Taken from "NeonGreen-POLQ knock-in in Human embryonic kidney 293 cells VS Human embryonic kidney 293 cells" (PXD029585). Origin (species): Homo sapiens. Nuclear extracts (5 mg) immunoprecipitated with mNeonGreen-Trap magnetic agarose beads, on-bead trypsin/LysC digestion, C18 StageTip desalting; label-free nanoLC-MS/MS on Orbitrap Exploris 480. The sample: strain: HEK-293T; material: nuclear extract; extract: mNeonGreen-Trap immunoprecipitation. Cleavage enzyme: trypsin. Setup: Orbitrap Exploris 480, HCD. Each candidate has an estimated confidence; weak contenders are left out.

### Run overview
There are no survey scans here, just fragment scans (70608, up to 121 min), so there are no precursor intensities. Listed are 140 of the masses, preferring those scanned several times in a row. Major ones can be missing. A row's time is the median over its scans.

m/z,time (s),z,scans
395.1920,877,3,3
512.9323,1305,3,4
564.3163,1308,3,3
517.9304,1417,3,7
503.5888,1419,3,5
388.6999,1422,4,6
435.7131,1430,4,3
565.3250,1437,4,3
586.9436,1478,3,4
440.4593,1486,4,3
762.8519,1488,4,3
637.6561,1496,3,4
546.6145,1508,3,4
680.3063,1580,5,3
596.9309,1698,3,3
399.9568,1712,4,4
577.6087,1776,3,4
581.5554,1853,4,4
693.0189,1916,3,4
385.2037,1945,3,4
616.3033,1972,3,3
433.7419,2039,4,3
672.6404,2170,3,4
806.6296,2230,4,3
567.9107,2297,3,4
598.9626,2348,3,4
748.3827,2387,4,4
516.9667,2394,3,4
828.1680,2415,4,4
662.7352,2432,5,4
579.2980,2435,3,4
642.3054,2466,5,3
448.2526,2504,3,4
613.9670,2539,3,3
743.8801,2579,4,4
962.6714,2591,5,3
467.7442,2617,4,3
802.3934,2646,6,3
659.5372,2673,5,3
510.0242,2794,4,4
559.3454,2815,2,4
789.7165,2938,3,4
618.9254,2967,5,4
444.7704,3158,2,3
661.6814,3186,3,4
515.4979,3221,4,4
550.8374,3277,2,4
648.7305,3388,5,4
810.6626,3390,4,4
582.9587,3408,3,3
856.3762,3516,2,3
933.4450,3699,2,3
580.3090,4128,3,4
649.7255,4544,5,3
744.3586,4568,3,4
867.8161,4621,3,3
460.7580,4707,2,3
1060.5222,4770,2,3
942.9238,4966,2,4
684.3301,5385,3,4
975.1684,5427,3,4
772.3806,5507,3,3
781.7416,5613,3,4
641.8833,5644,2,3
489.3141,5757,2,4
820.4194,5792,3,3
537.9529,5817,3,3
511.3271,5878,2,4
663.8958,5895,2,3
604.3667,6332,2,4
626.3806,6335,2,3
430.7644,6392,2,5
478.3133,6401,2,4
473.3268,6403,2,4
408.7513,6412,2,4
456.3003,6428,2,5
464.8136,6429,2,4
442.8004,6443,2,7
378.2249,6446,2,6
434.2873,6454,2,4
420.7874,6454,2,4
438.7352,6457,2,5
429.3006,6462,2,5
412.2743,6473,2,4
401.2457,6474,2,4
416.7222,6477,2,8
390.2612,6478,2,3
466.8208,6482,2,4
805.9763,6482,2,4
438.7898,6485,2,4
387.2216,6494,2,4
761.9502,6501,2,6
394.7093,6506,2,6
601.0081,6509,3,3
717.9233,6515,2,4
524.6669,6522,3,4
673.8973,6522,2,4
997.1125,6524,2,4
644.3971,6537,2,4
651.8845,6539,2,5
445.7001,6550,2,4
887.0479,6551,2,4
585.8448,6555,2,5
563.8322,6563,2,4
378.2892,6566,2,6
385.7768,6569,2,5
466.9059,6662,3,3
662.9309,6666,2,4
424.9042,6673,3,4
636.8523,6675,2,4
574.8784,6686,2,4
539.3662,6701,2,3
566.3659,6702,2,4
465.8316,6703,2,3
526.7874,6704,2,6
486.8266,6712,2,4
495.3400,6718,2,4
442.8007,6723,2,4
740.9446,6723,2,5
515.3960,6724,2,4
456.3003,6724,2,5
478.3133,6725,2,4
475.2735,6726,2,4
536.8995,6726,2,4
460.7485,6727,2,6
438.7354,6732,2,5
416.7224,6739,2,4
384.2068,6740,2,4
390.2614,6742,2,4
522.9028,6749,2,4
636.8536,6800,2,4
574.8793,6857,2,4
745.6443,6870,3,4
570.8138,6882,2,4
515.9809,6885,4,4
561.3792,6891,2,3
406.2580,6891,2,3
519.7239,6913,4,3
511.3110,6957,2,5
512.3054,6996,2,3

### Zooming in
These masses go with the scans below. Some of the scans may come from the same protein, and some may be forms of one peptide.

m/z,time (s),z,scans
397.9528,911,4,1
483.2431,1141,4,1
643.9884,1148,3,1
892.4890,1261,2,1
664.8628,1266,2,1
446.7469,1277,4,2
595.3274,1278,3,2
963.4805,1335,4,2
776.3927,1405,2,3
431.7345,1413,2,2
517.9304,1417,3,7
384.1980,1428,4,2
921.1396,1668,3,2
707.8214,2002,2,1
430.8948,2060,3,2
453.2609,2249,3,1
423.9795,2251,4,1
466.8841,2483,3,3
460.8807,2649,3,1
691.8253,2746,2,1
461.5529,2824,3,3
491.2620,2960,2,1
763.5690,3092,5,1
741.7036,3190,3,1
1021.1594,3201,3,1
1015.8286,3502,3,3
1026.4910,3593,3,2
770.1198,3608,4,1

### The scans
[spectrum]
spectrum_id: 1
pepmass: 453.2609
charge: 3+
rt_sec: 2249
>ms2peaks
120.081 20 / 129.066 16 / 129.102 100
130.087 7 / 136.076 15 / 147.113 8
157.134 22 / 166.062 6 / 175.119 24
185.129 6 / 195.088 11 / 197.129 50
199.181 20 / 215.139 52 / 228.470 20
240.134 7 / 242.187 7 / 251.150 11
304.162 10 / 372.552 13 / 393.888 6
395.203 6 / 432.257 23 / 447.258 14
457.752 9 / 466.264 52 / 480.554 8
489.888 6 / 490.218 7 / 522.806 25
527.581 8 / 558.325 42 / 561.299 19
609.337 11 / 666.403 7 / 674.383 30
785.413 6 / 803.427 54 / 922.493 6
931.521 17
Explained peaks:
* 175.119 = y1 +R
* 304.162 = y2 +E
* 432.257 = y3 +K
* 561.299 = y4 +E
* 674.383 = y5 +L
* 803.427 = y6 +E
* 931.521 = y7 +K
* 466.264 = y7++
* 522.806 = y8++ +L
* 558.325 = y9++ +A
* 372.552 = y9+++
* 785.413 = y6-H2O
* 457.752 = y7-NH3++
* 215.139 = a2
* 447.258 = precursor-H2O+++
* 157.134 = int IA-CO
* 185.129 = int IA
* 242.187 = int LK
Peptide matches:
- EIALKELEKER	99%

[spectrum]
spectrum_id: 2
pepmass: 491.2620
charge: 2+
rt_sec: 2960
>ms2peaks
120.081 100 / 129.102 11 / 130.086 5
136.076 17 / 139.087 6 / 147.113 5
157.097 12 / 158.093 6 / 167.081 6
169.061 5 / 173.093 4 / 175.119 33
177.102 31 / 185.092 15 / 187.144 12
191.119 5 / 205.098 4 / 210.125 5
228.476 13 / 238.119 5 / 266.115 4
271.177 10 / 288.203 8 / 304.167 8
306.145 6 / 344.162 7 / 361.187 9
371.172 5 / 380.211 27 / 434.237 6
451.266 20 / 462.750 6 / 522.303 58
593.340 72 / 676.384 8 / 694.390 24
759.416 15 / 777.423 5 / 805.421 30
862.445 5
Explained peaks:
* 175.119 = y1 +R
* 288.203 = y2 +L
* 451.266 = y3 +Y
* 522.303 = y4 +A
* 593.340 = y5 +A
* 694.390 = y6 +T
* 777.423 = y7 +T[-18.0106]
* 462.750 = y8++ +F
* 205.098 = b2 +GF
* 158.093 = y1-NH3
* 271.177 = y2-NH3
* 434.237 = y3-NH3
* 676.384 = y6-H2O
* 759.416 = y7-H2O
* 380.211 = y7-H2O++
* 371.172 = b4-H2O
* 177.102 = a2
* 157.097 = int T[-18.0106]T-CO
* 167.081 = int T[-18.0106]T-H2O
* 173.093 = int TA
* 185.092 = int T[-18.0106]T
* 306.145 = int AAY
* 120.081 = immonium F
* 136.076 = immonium Y
Peptide matches:
- GFT[-18.0106]TAAYLR	45%
- GFTT[-18.0106]AAYLR	40%

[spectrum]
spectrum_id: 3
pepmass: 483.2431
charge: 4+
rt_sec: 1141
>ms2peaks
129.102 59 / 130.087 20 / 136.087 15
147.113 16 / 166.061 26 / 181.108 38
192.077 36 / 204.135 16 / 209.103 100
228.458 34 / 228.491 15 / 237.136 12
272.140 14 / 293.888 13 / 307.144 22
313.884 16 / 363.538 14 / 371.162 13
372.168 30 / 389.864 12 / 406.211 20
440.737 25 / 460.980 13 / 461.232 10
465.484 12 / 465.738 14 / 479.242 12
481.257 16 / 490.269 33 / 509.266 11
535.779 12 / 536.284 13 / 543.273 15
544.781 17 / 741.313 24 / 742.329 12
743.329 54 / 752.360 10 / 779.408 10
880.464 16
Explained peaks:
* 147.113 = y1 +K
* 204.135 = y2 +G
* 307.144 = y3 +C
* 406.211 = y4 +V
* 543.273 = y5 +H
* 272.140 = y5++
* 743.329 = y7 +PC
* 372.168 = y7++
* 465.484 = y16++++
* 209.103 = b2 +AH
* 544.781 = b9++
* 129.102 = y1-H2O
* 130.087 = y1-NH3
* 752.360 = y13-H2O++
* 535.779 = b9-H2O++
* 181.108 = a2
* 237.136 = int HV
* 465.738 = y16++++ isotope
* 536.284 = b9-H2O++ isotope
Peptide matches:
- AHTVRHEEKVPCHVCGK	99%

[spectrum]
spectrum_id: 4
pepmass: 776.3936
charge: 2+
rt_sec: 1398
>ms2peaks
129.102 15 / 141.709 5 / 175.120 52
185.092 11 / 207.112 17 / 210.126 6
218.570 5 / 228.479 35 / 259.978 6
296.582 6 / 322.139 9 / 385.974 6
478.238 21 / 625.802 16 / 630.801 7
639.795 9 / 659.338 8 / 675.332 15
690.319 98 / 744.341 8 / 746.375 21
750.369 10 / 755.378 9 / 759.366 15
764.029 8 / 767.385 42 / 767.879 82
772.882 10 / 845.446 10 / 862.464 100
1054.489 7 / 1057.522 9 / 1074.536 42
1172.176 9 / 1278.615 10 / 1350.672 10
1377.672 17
Explained peaks:
* 175.120 = y1 +R
* 862.464 = y7
* 1074.536 = y9 +PD
* 659.338 = y11++ +SR
* 322.139 = b3 +SFS
* 478.238 = b4 +R
* 690.319 = b6 +PD
* 1054.489 = b9 +HLN
* 1278.615 = b11 +SH
* 639.795 = b11++
* 1377.672 = b12 +V
* 845.446 = y7-NH3
* 1057.522 = y9-NH3
* 630.801 = b11-H2O++
* 207.112 = a2
* 767.385 = precursor-H2O++
* 767.879 = precursor-NH3++
Peptide matches:
- SFSRPDHLNSHVR	99%

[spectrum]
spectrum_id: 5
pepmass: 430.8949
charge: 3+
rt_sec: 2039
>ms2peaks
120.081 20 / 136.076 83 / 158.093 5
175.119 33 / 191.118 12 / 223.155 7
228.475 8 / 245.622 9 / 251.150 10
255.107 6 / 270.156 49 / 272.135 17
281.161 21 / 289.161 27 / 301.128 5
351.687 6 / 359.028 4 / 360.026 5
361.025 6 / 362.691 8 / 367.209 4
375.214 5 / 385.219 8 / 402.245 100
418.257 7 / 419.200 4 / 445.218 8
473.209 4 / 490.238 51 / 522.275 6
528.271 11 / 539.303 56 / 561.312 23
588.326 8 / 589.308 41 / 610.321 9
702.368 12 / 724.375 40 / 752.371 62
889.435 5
Explained peaks:
* 175.119 = y1 +R
* 289.161 = y2 +N
* 402.245 = y3 +L
* 539.303 = y4 +H
* 270.156 = y4++
* 702.368 = y5 +Y
* 351.687 = y5++
* 610.321 = y9++
* 375.214 = b3 +AFR
* 490.238 = b4 +D
* 245.622 = b4++
* 589.308 = b5 +V
* 752.371 = b6 +Y
* 889.435 = b7 +H
* 445.218 = b7++
* 158.093 = y1-NH3
* 272.135 = y2-NH3
* 385.219 = y3-NH3
* 522.275 = y4-NH3
* 528.271 = y8-NH3++
* 473.209 = b4-NH3
* 191.118 = a2
* 561.312 = a5
* 724.375 = a6
* 223.155 = int HL-CO
* 251.150 = int HL
* 301.128 = int YH
* 419.200 = int FRD
* 120.081 = immonium F
* 136.076 = immonium Y
Peptide matches:
- AFRDVYHLNR	99%

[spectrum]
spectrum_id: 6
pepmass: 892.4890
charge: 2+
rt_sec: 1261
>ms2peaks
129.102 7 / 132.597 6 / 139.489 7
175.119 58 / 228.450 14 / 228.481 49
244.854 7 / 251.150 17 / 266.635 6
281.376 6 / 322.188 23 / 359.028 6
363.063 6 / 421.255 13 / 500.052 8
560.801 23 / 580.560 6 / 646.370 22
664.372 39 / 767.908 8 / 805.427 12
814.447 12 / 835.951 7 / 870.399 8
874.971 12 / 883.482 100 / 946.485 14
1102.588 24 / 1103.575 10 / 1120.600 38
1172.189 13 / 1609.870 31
Explained peaks:
* 175.119 = y1 +R
* 1120.600 = y10
* 560.801 = y10++
* 835.951 = y15++
* 251.150 = b2 +IH
* 322.188 = b3 +A
* 421.255 = b4 +V
* 664.372 = b6 +KD
* 1609.870 = b15
* 805.427 = b15++
* 1102.588 = y10-H2O
* 1103.575 = y10-NH3
* 646.370 = b6-H2O
* 883.482 = precursor-H2O++
Peptide matches:
- IHAVKDHGLQAPRADR	90%

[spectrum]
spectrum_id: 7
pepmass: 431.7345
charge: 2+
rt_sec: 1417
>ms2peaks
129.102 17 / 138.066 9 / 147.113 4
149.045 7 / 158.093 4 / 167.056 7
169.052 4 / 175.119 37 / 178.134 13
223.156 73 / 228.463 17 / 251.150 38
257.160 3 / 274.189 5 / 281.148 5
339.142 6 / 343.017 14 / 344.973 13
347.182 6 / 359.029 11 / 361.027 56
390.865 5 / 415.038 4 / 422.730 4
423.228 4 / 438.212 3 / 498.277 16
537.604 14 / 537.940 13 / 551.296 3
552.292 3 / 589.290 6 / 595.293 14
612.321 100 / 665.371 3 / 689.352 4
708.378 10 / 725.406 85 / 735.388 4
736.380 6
Explained peaks:
* 175.119 = y1 +R
* 274.189 = y2 +V
* 498.277 = y4 +SH
* 612.321 = y5 +N
* 725.406 = y6 +L
* 251.150 = b2 +HL
* 589.290 = b5 +NSH
* 158.093 = y1-NH3
* 257.160 = y2-NH3
* 595.293 = y5-NH3
* 708.378 = y6-NH3
* 347.182 = b3-H2O
* 223.156 = a2
* 422.730 = precursor-H2O++
* 339.142 = int NSH
* 438.212 = int NSHV
* 423.228 = precursor-H2O++ isotope
Peptide matches:
- HLNSHVR	99%

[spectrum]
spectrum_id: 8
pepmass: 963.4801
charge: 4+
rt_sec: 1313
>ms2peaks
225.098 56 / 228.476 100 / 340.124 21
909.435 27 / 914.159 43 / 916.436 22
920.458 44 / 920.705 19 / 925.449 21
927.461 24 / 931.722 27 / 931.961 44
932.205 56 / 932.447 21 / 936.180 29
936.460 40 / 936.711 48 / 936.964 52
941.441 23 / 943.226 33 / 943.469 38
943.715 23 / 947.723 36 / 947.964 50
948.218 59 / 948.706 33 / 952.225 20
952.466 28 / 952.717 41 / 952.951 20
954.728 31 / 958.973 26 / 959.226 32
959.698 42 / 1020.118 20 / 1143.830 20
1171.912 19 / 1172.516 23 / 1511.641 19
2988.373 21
Explained peaks: no ion series assigned
Peptide matches: unassigned

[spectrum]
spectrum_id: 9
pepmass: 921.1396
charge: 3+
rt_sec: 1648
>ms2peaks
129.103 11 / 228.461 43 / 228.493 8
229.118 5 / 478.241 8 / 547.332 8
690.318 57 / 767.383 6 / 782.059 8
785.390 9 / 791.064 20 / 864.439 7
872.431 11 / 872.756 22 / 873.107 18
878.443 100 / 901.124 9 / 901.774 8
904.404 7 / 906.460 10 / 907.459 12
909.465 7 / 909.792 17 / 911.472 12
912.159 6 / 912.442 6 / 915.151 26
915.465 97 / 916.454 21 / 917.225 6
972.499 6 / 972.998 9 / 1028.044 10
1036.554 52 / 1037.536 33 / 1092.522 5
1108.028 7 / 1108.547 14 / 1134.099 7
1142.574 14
Explained peaks:
* 547.332 = y4
* 864.439 = y7 +STE
* 911.472 = y15++
* 1036.554 = y17++ +HL
* 1142.574 = y19++ +PD
* 478.241 = b4
* 690.318 = b6 +PD
* 767.383 = b13++
* 1108.028 = b19++
* 129.103 = y1-H2O
* 1028.044 = y17-NH3++
* 872.431 = b15-NH3++
* 915.151 = precursor-H2O+++
* 915.465 = precursor-NH3+++
Peptide matches:
- SFSRPDHLNSHVRQVHSTERPFK	60%

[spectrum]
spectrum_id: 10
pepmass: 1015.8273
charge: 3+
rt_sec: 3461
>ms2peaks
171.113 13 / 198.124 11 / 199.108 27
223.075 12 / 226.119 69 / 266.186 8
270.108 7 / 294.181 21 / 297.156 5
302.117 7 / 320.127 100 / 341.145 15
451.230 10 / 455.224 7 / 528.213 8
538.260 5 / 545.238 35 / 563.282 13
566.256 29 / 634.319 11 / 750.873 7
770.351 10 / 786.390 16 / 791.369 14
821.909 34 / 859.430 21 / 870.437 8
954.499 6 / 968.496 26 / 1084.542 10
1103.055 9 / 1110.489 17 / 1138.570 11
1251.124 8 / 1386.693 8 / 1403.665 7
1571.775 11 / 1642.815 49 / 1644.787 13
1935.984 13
Explained peaks:
* 223.075 = y2 +TC
* 320.127 = y3 +P
* 545.238 = y5 +PQ
* 770.351 = y7 +PQ
* 1110.489 = y11
* 1403.665 = y14 +PPV
* 199.108 = b2 +TP
* 1386.693 = b13
* 750.873 = b15++ +GG
* 1571.775 = b16 +A
* 786.390 = b16++
* 1642.815 = b17 +A
* 821.909 = b17++
* 870.437 = b18++ +P
* 1935.984 = b20 +PV
* 968.496 = b20++
* 1103.055 = b23++ +PGD
* 1138.570 = b24++ +A
* 1251.124 = b26++ +PQ
* 302.117 = y3-H2O
* 528.213 = y5-NH3
* 171.113 = a2
* 198.124 = int PQ-CO
* 226.119 = int PQ
* 270.108 = int PGD
* 294.181 = int PPV
* 297.156 = int PAQ
* 341.145 = int PGDA
* 451.230 = int PQPQ
* 563.282 = int PPVPGD
* 566.256 = int PGDAPQ
Peptide matches:
- TPAQLAGHMQTHLGGAAPPVPGDAPQPQPTC	90%

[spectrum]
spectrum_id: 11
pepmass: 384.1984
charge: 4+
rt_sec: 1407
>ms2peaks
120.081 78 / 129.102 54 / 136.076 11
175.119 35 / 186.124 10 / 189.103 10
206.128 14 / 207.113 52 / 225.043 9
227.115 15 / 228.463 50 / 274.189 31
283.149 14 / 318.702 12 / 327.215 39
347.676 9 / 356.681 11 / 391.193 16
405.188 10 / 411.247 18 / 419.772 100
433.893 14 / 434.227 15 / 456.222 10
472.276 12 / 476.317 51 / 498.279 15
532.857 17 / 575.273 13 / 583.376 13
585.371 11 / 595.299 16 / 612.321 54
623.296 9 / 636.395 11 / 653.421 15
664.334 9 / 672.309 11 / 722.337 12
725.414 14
Explained peaks:
* 175.119 = y1 +R
* 274.189 = y2 +V
* 411.247 = y3 +H
* 206.128 = y3++
* 498.279 = y4 +S
* 612.321 = y5 +N
* 725.414 = y6 +L
* 433.893 = y11+++
* 672.309 = b6
* 405.188 = b7++ +H
* 595.299 = y5-NH3
* 207.113 = a2
* 120.081 = immonium F
* 434.227 = y11+++ isotope
Peptide matches:
- SFSRPD[-18.0106]HLNSHVR	35%
- S[-18.0106]FSRPDHLNSHVR	25%
- SFS[-18.0106]RPDHLNSHVR	25%

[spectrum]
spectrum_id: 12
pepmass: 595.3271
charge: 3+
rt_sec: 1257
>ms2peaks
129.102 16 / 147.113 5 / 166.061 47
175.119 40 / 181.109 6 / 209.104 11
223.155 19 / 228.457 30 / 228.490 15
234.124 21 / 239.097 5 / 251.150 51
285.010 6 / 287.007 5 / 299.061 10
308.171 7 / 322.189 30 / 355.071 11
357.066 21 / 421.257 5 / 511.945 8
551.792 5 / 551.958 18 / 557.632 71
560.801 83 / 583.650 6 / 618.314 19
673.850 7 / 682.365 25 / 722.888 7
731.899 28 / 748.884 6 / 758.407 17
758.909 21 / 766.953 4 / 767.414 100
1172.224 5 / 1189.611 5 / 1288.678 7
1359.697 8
The same neutral mass as scan 6, in a different charge state and at about the same time. Shared peaks include that scan's b2, b3, b4, y1 and y10++.
Explained peaks:
* 175.119 = y1 +R
* 560.801 = y10++
* 618.314 = y11++ +D
* 682.365 = y12++ +K
* 731.899 = y13++ +V
* 767.414 = y14++ +A
* 511.945 = y14+++
* 557.632 = y15+++ +H
* 251.150 = b2 +IH
* 322.189 = b3 +A
* 421.257 = b4 +V
* 551.792 = y10-H2O++
* 673.850 = y12-NH3++
* 722.888 = y13-H2O++
* 758.407 = y14-H2O++
* 758.909 = y14-NH3++
* 223.155 = a2
* 181.109 = int HA-CO
* 209.104 = int HA
* 308.171 = int HAV
Peptide matches:
- IHAVKDHGLQAPRADR	90%

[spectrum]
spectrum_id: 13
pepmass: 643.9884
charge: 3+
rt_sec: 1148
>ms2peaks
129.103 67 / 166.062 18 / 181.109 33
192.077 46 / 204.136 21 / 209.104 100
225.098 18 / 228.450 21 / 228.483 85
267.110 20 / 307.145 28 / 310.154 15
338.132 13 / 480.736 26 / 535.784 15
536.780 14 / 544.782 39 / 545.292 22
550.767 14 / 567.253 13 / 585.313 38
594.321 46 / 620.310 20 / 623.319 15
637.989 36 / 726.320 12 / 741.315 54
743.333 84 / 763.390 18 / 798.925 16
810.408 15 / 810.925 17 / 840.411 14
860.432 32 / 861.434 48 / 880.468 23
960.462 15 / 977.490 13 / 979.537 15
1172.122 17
Same neutral mass as scan 3, at another charge and at about the same time. The peaks in common include scan 3's b2, b9++, y2, y3 and y7.
Explained peaks:
* 204.136 = y2 +GK
* 307.145 = y3 +C
* 743.333 = y7
* 861.434 = y15++
* 620.310 = y16+++ +H
* 209.104 = b2 +AH
* 310.154 = b3 +T
* 960.462 = b8
* 480.736 = b8++
* 544.782 = b9++ +K
* 594.321 = b10++ +V
* 129.103 = y1-H2O
* 726.320 = y7-NH3
* 535.784 = b9-H2O++
* 585.313 = b10-H2O++
* 181.109 = a2
* 637.989 = precursor-H2O+++
* 267.110 = int HE
* 338.132 = int PCH
Peptide matches:
- AHTVRHEEKVPCHVCGK	90%

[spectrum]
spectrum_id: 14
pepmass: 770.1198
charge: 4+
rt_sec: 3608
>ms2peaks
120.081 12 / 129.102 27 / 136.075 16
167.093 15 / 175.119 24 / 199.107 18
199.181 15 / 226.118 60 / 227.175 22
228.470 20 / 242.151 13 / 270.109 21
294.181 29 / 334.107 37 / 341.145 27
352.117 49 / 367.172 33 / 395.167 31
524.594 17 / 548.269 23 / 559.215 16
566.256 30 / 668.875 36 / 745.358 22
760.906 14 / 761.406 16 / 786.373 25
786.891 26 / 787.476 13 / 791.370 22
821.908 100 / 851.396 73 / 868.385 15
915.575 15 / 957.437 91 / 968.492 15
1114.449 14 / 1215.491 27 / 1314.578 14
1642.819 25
Explained peaks:
* 352.117 = y3 +PTC[+31.9898]
* 199.107 = b2 +TP
* 524.594 = b16+++
* 1642.819 = b17 +A
* 821.908 = b17++
* 548.269 = b17+++
* 968.492 = b20++ +PPV
* 334.107 = y3-H2O
* 559.215 = y5-H2O
* 242.151 = a3
* 270.109 = int PGD
* 294.181 = int PPV
* 341.145 = int PGDA
* 367.172 = int QTH
* 566.256 = int PGDAPQ
Peptide matches:
- TPAQLAGHMQTHLGGAAPPVPGDAPQPQPTC[+31.9898]	40%

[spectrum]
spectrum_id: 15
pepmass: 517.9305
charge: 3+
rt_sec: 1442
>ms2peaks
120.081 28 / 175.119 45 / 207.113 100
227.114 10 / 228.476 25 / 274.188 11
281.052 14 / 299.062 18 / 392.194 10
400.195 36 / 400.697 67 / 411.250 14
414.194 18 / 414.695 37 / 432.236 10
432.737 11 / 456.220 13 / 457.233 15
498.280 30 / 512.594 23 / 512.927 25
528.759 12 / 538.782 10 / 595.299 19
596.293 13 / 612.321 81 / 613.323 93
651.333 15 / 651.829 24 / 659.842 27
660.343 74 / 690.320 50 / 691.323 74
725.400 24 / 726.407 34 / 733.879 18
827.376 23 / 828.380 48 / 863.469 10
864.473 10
Compared with scan 7, the neutral mass is about 689.32 Da heavier. The peaks in common include scan 7's y1, y2, y4, y5 and y6.
Explained peaks:
* 175.119 = y1 +R
* 274.188 = y2 +V
* 411.250 = y3 +H
* 498.280 = y4 +S
* 612.321 = y5 +N
* 725.400 = y6 +L
* 690.320 = b6
* 827.376 = b7 +H
* 414.194 = b7++
* 595.299 = y5-NH3
* 207.113 = a2
* 456.220 = int SRPD
* 120.081 = immonium F
Peptide matches:
- SFSRPDHLNSHVR	99%

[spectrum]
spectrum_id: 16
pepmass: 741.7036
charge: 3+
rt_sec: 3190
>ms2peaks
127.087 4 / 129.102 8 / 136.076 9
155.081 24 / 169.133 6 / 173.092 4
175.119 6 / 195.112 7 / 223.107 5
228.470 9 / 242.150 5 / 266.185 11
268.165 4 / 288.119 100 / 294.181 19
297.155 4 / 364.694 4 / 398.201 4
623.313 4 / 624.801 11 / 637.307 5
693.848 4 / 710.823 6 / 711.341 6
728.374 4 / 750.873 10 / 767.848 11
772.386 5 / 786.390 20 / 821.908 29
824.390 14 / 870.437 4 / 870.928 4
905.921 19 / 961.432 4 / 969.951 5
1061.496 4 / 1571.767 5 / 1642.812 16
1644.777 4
Against scan 10, the neutral mass is about 822.37 Da lighter. The peaks in common include that scan's b15++, b16, b16++, b17, b17++ and b18++. Moved by the same mass: scan 10's y11 to 288.119 (y3 here).
Explained peaks:
* 288.119 = y3 +PGD
* 398.201 = b4
* 637.307 = b12++
* 693.848 = b13++ +L
* 750.873 = b15++ +GG
* 1571.767 = b16 +A
* 786.390 = b16++
* 1642.812 = b17 +A
* 821.908 = b17++
* 870.437 = b18++ +P
* 242.150 = a3
* 127.087 = int PG-CO
* 155.081 = int PG
* 195.112 = int PP
* 294.181 = int PPV
* 297.155 = int PAQ
Peptide matches:
- TPAQLAGHMQTHLGGAAPPVPGD	90%

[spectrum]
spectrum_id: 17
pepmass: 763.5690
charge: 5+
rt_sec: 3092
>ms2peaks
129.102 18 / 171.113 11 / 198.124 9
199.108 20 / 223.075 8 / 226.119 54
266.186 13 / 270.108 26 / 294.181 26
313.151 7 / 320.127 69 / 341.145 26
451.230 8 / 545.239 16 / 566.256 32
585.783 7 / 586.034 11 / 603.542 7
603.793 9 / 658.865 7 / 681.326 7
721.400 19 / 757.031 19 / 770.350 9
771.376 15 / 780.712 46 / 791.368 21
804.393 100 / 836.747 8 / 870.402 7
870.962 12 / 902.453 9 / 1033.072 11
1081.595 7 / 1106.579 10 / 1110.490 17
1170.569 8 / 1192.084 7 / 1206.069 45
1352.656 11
Explained peaks:
* 223.075 = y2 +TC
* 320.127 = y3 +P
* 545.239 = y5 +PQ
* 770.350 = y7 +PQ
* 1110.490 = y11
* 771.376 = b7
* 681.326 = b19+++
* 757.031 = b22+++ +LGG
* 1170.569 = b23++ +A
* 780.712 = b23+++
* 1206.069 = b24++ +A
* 804.393 = b24+++
* 836.747 = b25+++ +P
* 1352.656 = b27++ +PV
* 171.113 = int LG
* 198.124 = int PQ-CO
* 199.108 = int PT
* 226.119 = int PQ
* 270.108 = int PGD
* 294.181 = int PPV
* 341.145 = int PGDA
* 451.230 = int PQPQ
* 566.256 = int PGDAPQ
Peptide matches:
- LCSVHCKT[-18.0106]PAQLAGHM[+15.9949]QTHLGGAAPPVPGDAPQPQPTC	15%
- LCSVHCKTPAQLAGHM[+15.9949]QT[-18.0106]HLGGAAPPVPGDAPQPQPTC	15%

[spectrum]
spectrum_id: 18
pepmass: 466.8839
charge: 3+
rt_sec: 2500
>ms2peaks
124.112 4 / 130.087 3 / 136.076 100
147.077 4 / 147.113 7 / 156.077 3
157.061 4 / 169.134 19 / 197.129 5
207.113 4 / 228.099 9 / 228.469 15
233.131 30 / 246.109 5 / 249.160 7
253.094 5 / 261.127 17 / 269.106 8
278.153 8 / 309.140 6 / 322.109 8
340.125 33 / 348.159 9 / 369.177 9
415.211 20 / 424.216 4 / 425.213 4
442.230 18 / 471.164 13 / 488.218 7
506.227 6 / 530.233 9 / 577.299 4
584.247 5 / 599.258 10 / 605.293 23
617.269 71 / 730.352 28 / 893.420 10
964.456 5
Explained peaks:
* 147.113 = y1 +K
* 278.153 = y2 +M
* 415.211 = y3 +H
* 530.233 = y4 +D
* 617.269 = y5 +S
* 309.140 = y5++
* 730.352 = y6 +I
* 893.420 = y7 +Y
* 964.456 = y8 +A
* 261.127 = b2 +M[+15.9949]L
* 348.159 = b3 +S
* 506.227 = b5 +SA
* 130.087 = y1-NH3
* 599.258 = y5-H2O
* 197.129 = b2-CH4SO
* 442.230 = b5-CH4SO
* 488.218 = b5-H2O
* 605.293 = b6-CH4SO
* 233.131 = a2
* 228.099 = int SSA-H2O
* 246.109 = int SSA
* 253.094 = int DH
* 269.106 = int HM
* 340.125 = int SDH
* 471.164 = int SDHM
* 136.076 = immonium Y
Peptide matches:
- M[+15.9949]LSSAYISDHMK	99%

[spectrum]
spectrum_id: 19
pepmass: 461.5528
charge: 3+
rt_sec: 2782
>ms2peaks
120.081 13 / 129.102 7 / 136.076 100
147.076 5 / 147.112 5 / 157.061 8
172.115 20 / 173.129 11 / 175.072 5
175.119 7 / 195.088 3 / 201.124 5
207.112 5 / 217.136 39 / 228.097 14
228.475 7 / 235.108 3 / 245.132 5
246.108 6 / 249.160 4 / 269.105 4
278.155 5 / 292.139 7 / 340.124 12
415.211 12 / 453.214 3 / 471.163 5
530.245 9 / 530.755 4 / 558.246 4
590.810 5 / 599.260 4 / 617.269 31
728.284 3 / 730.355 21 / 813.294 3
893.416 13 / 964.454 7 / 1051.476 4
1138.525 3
Compared with scan 18, the neutral mass is about 15.99 Da lighter. Shared peaks include that scan's y1, y2, y3, y5, y6, y7 and y8. Shifted by that mass: that scan's b2 to 245.132.
Explained peaks:
* 147.112 = y1 +K
* 278.155 = y2 +M
* 415.211 = y3 +H
* 617.269 = y5 +SD
* 730.355 = y6 +I
* 893.416 = y7 +Y
* 964.454 = y8 +A
* 1051.476 = y9 +S
* 1138.525 = y10 +S
* 245.132 = b2 +ML
* 129.102 = y1-H2O
* 599.260 = y5-H2O
* 217.136 = a2
* 147.076 = int SS-CO
* 157.061 = int SS-H2O
* 173.129 = int LS-CO
* 175.072 = int SS
* 201.124 = int LS
* 207.112 = int AY-CO
* 228.097 = int SSA-H2O
* 235.108 = int AY
* 246.108 = int SSA
* 269.105 = int HM
* 340.124 = int SDH
* 471.163 = int SDHM
* 136.076 = immonium Y
Peptide matches:
- MLSSAYISDHMK	99%

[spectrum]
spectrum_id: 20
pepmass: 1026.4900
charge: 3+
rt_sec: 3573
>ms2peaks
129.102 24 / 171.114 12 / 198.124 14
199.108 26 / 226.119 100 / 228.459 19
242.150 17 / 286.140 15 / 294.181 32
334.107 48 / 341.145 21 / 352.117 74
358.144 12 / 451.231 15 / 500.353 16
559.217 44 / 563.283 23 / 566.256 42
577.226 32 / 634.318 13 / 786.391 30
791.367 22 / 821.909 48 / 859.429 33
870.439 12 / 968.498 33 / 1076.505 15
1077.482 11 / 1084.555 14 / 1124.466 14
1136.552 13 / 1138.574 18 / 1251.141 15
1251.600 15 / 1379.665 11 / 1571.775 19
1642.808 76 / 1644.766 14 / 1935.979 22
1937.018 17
Explained peaks:
* 352.117 = y3 +PTC[+31.9898]
* 577.226 = y5 +PQ
* 199.108 = b2 +TP
* 1136.552 = b11
* 1571.775 = b16
* 786.391 = b16++
* 1642.808 = b17 +A
* 821.909 = b17++
* 870.439 = b18++ +P
* 1935.979 = b20 +PV
* 968.498 = b20++
* 1138.574 = b24++
* 334.107 = y3-H2O
* 559.217 = y5-H2O
* 1124.466 = y11-H2O
* 171.114 = a2
* 242.150 = a3
* 198.124 = int PQ-CO
* 226.119 = int PQ
* 294.181 = int PPV
* 341.145 = int PGDA
* 451.231 = int PQPQ
* 563.283 = int PPVPGD
* 566.256 = int PGDAPQ
Peptide matches:
- TPAQLAGHMQTHLGGAAPPVPGDAPQPQPTC[+31.9898]	40%

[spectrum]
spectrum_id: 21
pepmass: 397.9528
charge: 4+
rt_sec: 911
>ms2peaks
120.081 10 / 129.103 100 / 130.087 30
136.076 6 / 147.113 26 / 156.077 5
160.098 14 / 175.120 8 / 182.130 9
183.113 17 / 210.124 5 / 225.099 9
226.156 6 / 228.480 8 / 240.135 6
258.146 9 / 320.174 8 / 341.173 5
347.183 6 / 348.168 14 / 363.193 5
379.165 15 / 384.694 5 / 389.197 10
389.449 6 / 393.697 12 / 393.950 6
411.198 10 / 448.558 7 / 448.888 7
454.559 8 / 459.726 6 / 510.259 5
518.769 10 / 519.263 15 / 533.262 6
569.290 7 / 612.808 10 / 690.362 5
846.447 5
Explained peaks:
* 147.113 = y1 +K
* 379.165 = y3 +CE
* 518.769 = y8++
* 569.290 = y9++ +T
* 612.808 = y10++ +S
* 454.559 = y11+++ +H
* 341.173 = y11++++
* 129.103 = y1-H2O
* 130.087 = y1-NH3
* 258.146 = y2-H2O
* 510.259 = y8-NH3++
* 210.124 = b2-H2O
* 347.183 = b3-H2O
* 348.168 = b3-NH3
* 411.198 = b7-NH3++
* 459.726 = b8-NH3++
* 533.262 = b9-NH3++
* 393.697 = precursor-NH3++++
* 225.099 = int HS
* 120.081 = immonium F
* 393.950 = precursor-NH3++++ isotope
Peptide matches:
- QVHSTERPFKCEK	99%

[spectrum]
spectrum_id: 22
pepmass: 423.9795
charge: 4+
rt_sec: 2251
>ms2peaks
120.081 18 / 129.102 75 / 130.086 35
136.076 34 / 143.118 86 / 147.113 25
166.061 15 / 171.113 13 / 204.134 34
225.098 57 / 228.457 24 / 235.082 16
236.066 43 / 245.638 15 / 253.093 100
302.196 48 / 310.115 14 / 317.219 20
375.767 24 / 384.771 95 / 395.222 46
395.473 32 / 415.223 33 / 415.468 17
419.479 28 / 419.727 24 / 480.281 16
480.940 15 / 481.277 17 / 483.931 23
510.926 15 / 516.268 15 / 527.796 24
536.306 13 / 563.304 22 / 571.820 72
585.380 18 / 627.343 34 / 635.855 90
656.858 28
Explained peaks:
* 147.113 = y1 +K
* 536.306 = y9++
* 571.820 = y10++ +A
* 635.855 = y11++ +Q
* 480.940 = y13+++ +GL
* 395.222 = y14++++ +H
* 253.093 = b2 +DH
* 310.115 = b3 +G
* 516.268 = b14+++
* 129.102 = y1-H2O
* 130.086 = y1-NH3
* 527.796 = y9-NH3++
* 627.343 = y11-NH3++
* 235.082 = b2-H2O
* 225.098 = a2
* 419.479 = precursor-H2O++++
* 419.727 = precursor-NH3++++
* 143.118 = int GL-CO
* 171.113 = int GL
* 395.473 = y14++++ isotope
* 481.277 = y13+++ isotope
Peptide matches:
- DHGLQAPRADRILCK	90%

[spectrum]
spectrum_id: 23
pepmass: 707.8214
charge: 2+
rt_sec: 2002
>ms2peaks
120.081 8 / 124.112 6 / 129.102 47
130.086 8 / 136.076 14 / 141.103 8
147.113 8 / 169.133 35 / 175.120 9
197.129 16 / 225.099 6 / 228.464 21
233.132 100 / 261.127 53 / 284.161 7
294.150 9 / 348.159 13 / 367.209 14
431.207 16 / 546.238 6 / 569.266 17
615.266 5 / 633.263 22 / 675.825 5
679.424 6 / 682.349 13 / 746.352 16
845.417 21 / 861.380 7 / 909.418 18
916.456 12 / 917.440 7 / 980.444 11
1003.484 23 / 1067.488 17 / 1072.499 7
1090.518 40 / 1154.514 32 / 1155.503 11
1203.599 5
Compared with scan 18, the neutral mass is about 16.00 Da heavier. Recurring here: scan 18's b2, b3 and y1. Moved by the same mass: that scan's y2 to 294.150, y3 to 431.207, y4 to 546.238, y5 to 633.263, y6 to 746.352.
Explained peaks:
* 147.113 = y1 +K
* 294.150 = y2 +M[+15.9949]
* 431.207 = y3 +H
* 546.238 = y4 +D
* 633.263 = y5 +S
* 746.352 = y6 +I
* 909.418 = y7 +Y
* 980.444 = y8 +A
* 1067.488 = y9 +S
* 1154.514 = y10 +S
* 261.127 = b2 +M[+15.9949]L
* 348.159 = b3 +S
* 129.102 = y1-H2O
* 130.086 = y1-NH3
* 367.209 = y3-CH4SO
* 569.266 = y5-CH4SO
* 615.266 = y5-H2O
* 682.349 = y6-CH4SO
* 845.417 = y7-CH4SO
* 916.456 = y8-CH4SO
* 1003.484 = y9-CH4SO
* 1090.518 = y10-CH4SO
* 1203.599 = y11-CH4SO
* 197.129 = b2-CH4SO
* 284.161 = b3-CH4SO
* 233.132 = a2
* 675.825 = precursor-CH4SO++
* 136.076 = immonium Y
Peptide matches:
- M[+15.9949]LSSAYISDHM[+15.9949]K	99%

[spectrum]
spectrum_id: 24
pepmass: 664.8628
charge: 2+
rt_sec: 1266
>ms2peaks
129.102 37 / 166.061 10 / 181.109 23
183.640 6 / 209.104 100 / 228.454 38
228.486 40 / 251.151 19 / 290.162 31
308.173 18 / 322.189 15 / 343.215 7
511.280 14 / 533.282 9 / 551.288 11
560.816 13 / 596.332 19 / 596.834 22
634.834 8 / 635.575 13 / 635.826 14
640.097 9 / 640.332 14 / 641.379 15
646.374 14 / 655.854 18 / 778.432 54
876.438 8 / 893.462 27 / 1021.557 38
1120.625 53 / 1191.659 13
Explained peaks:
* 343.215 = y3 +APR
* 641.379 = y6 +GLQ
* 778.432 = y7 +H
* 893.462 = y8 +D
* 1021.557 = y9 +K
* 511.280 = y9++
* 1120.625 = y10 +V
* 560.816 = y10++
* 1191.659 = y11 +A
* 596.332 = y11++
* 209.104 = b2 +HA
* 308.173 = b3 +V
* 551.288 = b5 +KD
* 876.438 = y8-NH3
* 290.162 = b3-H2O
* 533.282 = b5-H2O
* 181.109 = a2
* 655.854 = precursor-H2O++
* 596.834 = y11++ isotope
Peptide matches:
- HAVKDHGLQAPR	99%

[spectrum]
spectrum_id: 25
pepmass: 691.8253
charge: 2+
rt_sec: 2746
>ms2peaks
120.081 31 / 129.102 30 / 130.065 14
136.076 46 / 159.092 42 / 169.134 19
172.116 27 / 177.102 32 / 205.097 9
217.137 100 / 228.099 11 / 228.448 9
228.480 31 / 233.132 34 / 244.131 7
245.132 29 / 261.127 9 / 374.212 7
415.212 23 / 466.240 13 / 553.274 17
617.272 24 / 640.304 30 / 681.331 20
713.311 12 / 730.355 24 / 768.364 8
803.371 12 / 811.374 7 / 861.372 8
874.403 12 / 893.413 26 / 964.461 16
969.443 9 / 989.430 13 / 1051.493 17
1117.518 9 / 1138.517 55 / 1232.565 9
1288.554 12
The same neutral mass as scan 19, at another charge. Recurring here: that scan's b2, y3, y5, y6, y7, y8, y9 and y10.
Explained peaks:
* 415.212 = y3 +HMK
* 617.272 = y5 +SD
* 730.355 = y6 +I
* 893.413 = y7 +Y
* 964.461 = y8 +A
* 1051.493 = y9 +S
* 1138.517 = y10 +S
* 245.132 = b2 +ML
* 129.102 = y1-H2O
* 261.127 = y2-NH3
* 217.137 = a2
* 136.076 = immonium Y
Peptide matches:
- MLSSAYISDHMK	99%

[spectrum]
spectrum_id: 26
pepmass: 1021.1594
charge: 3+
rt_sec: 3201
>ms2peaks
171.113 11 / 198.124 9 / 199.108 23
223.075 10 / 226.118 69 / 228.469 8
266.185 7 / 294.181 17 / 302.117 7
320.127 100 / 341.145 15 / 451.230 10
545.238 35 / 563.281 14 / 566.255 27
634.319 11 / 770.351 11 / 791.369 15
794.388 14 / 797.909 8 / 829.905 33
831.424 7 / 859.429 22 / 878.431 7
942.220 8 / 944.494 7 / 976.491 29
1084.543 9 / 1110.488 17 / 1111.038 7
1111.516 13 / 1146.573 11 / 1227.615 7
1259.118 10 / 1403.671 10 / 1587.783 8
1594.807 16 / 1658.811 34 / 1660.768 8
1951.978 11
Compared with scan 10, the neutral mass is about 16.00 Da heavier. Recurring here: that scan's b2, y2, y3, y5, y7, y11 and y14. Shifted by that mass, divided by the ion's charge: scan 10's b16++ to 794.388, b17 to 1658.811, b17++ to 829.905, b18++ to 878.431, b20 to 1951.978.
Explained peaks:
* 223.075 = y2 +TC
* 320.127 = y3 +P
* 545.238 = y5 +PQ
* 770.351 = y7 +PQ
* 1110.488 = y11
* 1403.671 = y14 +PPV
* 199.108 = b2 +TP
* 794.388 = b16++
* 1658.811 = b17 +A
* 829.905 = b17++
* 878.431 = b18++ +P
* 1951.978 = b20 +PV
* 976.491 = b20++
* 1111.038 = b23++ +PGD
* 1259.118 = b26++ +APQ
* 302.117 = y3-H2O
* 1594.807 = b17-CH4SO
* 171.113 = a2
* 198.124 = int PQ-CO
* 226.118 = int PQ
* 294.181 = int PPV
* 341.145 = int PGDA
* 451.230 = int PQPQ
* 563.281 = int PPVPGD
* 566.255 = int PGDAPQ
Peptide matches:
- TPAQLAGHM[+15.9949]QTHLGGAAPPVPGDAPQPQPTC	90%

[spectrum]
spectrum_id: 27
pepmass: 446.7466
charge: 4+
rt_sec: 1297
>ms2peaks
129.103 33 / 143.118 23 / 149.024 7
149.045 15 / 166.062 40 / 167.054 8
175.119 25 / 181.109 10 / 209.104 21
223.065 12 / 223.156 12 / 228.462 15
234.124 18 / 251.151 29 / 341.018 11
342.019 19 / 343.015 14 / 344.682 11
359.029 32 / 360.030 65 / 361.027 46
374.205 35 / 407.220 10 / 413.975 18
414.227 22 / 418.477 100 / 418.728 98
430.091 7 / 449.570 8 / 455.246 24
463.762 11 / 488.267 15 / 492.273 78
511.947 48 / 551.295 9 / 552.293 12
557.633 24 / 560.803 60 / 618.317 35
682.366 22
Same neutral mass as scan 12, at another charge. The peaks in common include that scan's b2, y1, y10++, y11++, y12++, y14+++ and y15+++.
Explained peaks:
* 175.119 = y1 +R
* 407.220 = y7++
* 463.762 = y8++ +L
* 492.273 = y9++ +G
* 560.803 = y10++ +H
* 374.205 = y10+++
* 618.317 = y11++ +D
* 682.366 = y12++ +K
* 455.246 = y12+++
* 488.267 = y13+++ +V
* 511.947 = y14+++ +A
* 557.633 = y15+++ +H
* 418.477 = y15++++
* 251.151 = b2 +IH
* 552.293 = y10-NH3++
* 223.156 = a2
* 418.728 = y15++++ isotope
Peptide matches:
- IHAVKDHGLQAPRADR	99%

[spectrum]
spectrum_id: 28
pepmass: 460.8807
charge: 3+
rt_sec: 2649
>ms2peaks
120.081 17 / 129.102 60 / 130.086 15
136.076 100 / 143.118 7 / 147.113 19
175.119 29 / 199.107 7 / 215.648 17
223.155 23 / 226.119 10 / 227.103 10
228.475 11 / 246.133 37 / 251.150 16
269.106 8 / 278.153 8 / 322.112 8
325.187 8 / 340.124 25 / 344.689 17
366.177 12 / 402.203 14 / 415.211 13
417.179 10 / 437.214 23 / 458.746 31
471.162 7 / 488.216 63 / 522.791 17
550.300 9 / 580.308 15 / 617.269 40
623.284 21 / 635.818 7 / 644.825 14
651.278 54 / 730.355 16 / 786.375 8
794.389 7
Explained peaks:
* 147.113 = y1 +K
* 278.153 = y2 +M
* 415.211 = y3 +H
* 617.269 = y5 +SD
* 730.355 = y6 +I
* 417.179 = b4
* 488.216 = b5 +A
* 651.278 = b6 +Y
* 129.102 = y1-H2O
* 130.086 = y1-NH3
* 623.284 = a6
* 269.106 = int HM
* 322.112 = int SDH-H2O
* 340.124 = int SDH
* 471.162 = int SDHM
* 136.076 = immonium Y
Peptide matches:
- M[+15.9949]LS[-18.0106]SAYISDHMK	40%
- M[+15.9949]LSS[-18.0106]AYISDHMK	40%

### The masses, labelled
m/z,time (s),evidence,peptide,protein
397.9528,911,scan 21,QVHSTERPFKCEK,MAZ (or a close relative)
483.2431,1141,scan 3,AHTVRHEEKVPCHVCGK,MAZ (or a close relative)
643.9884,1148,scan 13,AHTVRHEEKVPCHVCGK,MAZ (or a close relative)
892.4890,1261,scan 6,IHAVKDHGLQAPRADR,MAZ
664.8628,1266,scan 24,HAVKDHGLQAPR,MAZ
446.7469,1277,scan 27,IHAVKDHGLQAPRADR,MAZ
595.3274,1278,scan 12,IHAVKDHGLQAPRADR,MAZ
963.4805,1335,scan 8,not assigned,-
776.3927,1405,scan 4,SFSRPDHLNSHVR,MAZ (or a close relative)
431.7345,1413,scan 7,HLNSHVR,MAZ (or a close relative)
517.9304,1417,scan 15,SFSRPDHLNSHVR,MAZ (or a close relative)
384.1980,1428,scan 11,SFSRPD[-18.0106]HLNSHVR (site uncertain),MAZ (or a close relative)
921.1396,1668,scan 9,SFSRPDHLNSHVRQVHSTERPFK (uncertain),"MAZ (or a close relative), if the peptide is right"
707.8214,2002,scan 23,M[+15.9949]LSSAYISDHM[+15.9949]K,MAZ (or a close relative)
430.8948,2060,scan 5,AFRDVYHLNR,MAZ (or a close relative)
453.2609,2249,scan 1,EIALKELEKER,BTN2A1
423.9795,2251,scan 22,DHGLQAPRADRILCK,MAZ
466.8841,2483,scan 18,M[+15.9949]LSSAYISDHMK,MAZ (or a close relative)
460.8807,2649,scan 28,M[+15.9949]LS[-18.0106]SAYISDHMK (site uncertain),MAZ (or a close relative)
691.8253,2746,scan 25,MLSSAYISDHMK,MAZ (or a close relative)
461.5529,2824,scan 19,MLSSAYISDHMK,MAZ (or a close relative)
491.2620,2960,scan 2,GFT[-18.0106]TAAYLR (site uncertain),MAZ
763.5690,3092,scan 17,LCSVHCKT[-18.0106]PAQLAGHM[+15.9949]QTHLGGAAPPVPGDAPQPQPTC (only a guess),"MAZ, if the peptide is right"
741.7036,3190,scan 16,TPAQLAGHMQTHLGGAAPPVPGD,MAZ
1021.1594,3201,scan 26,TPAQLAGHM[+15.9949]QTHLGGAAPPVPGDAPQPQPTC,MAZ
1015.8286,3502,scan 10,TPAQLAGHMQTHLGGAAPPVPGDAPQPQPTC,MAZ
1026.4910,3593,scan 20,TPAQLAGHMQTHLGGAAPPVPGDAPQPQPTC[+31.9898] (only a guess),"MAZ, if the peptide is right"
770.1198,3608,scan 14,TPAQLAGHMQTHLGGAAPPVPGDAPQPQPTC[+31.9898] (only a guess),"MAZ, if the peptide is right"

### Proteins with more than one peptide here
- Scans 2, 3, 4, 5, 6, 7, 10, 11, 12, 13, 15, 16, 18, 19, 21, 22, 23, 24, 25, 26, 27 and 28: 12 peptides of Isoform 2 of Myc-associated zinc finger protein (MAZ, P56270-2). These scans cover residues 287-296, 345-370, 383-411, 427-455 and 463-493 of its 493 residues. 6 of the peptides could also come from a close relative. Scans 9, 14, 17 and 20 may belong here too.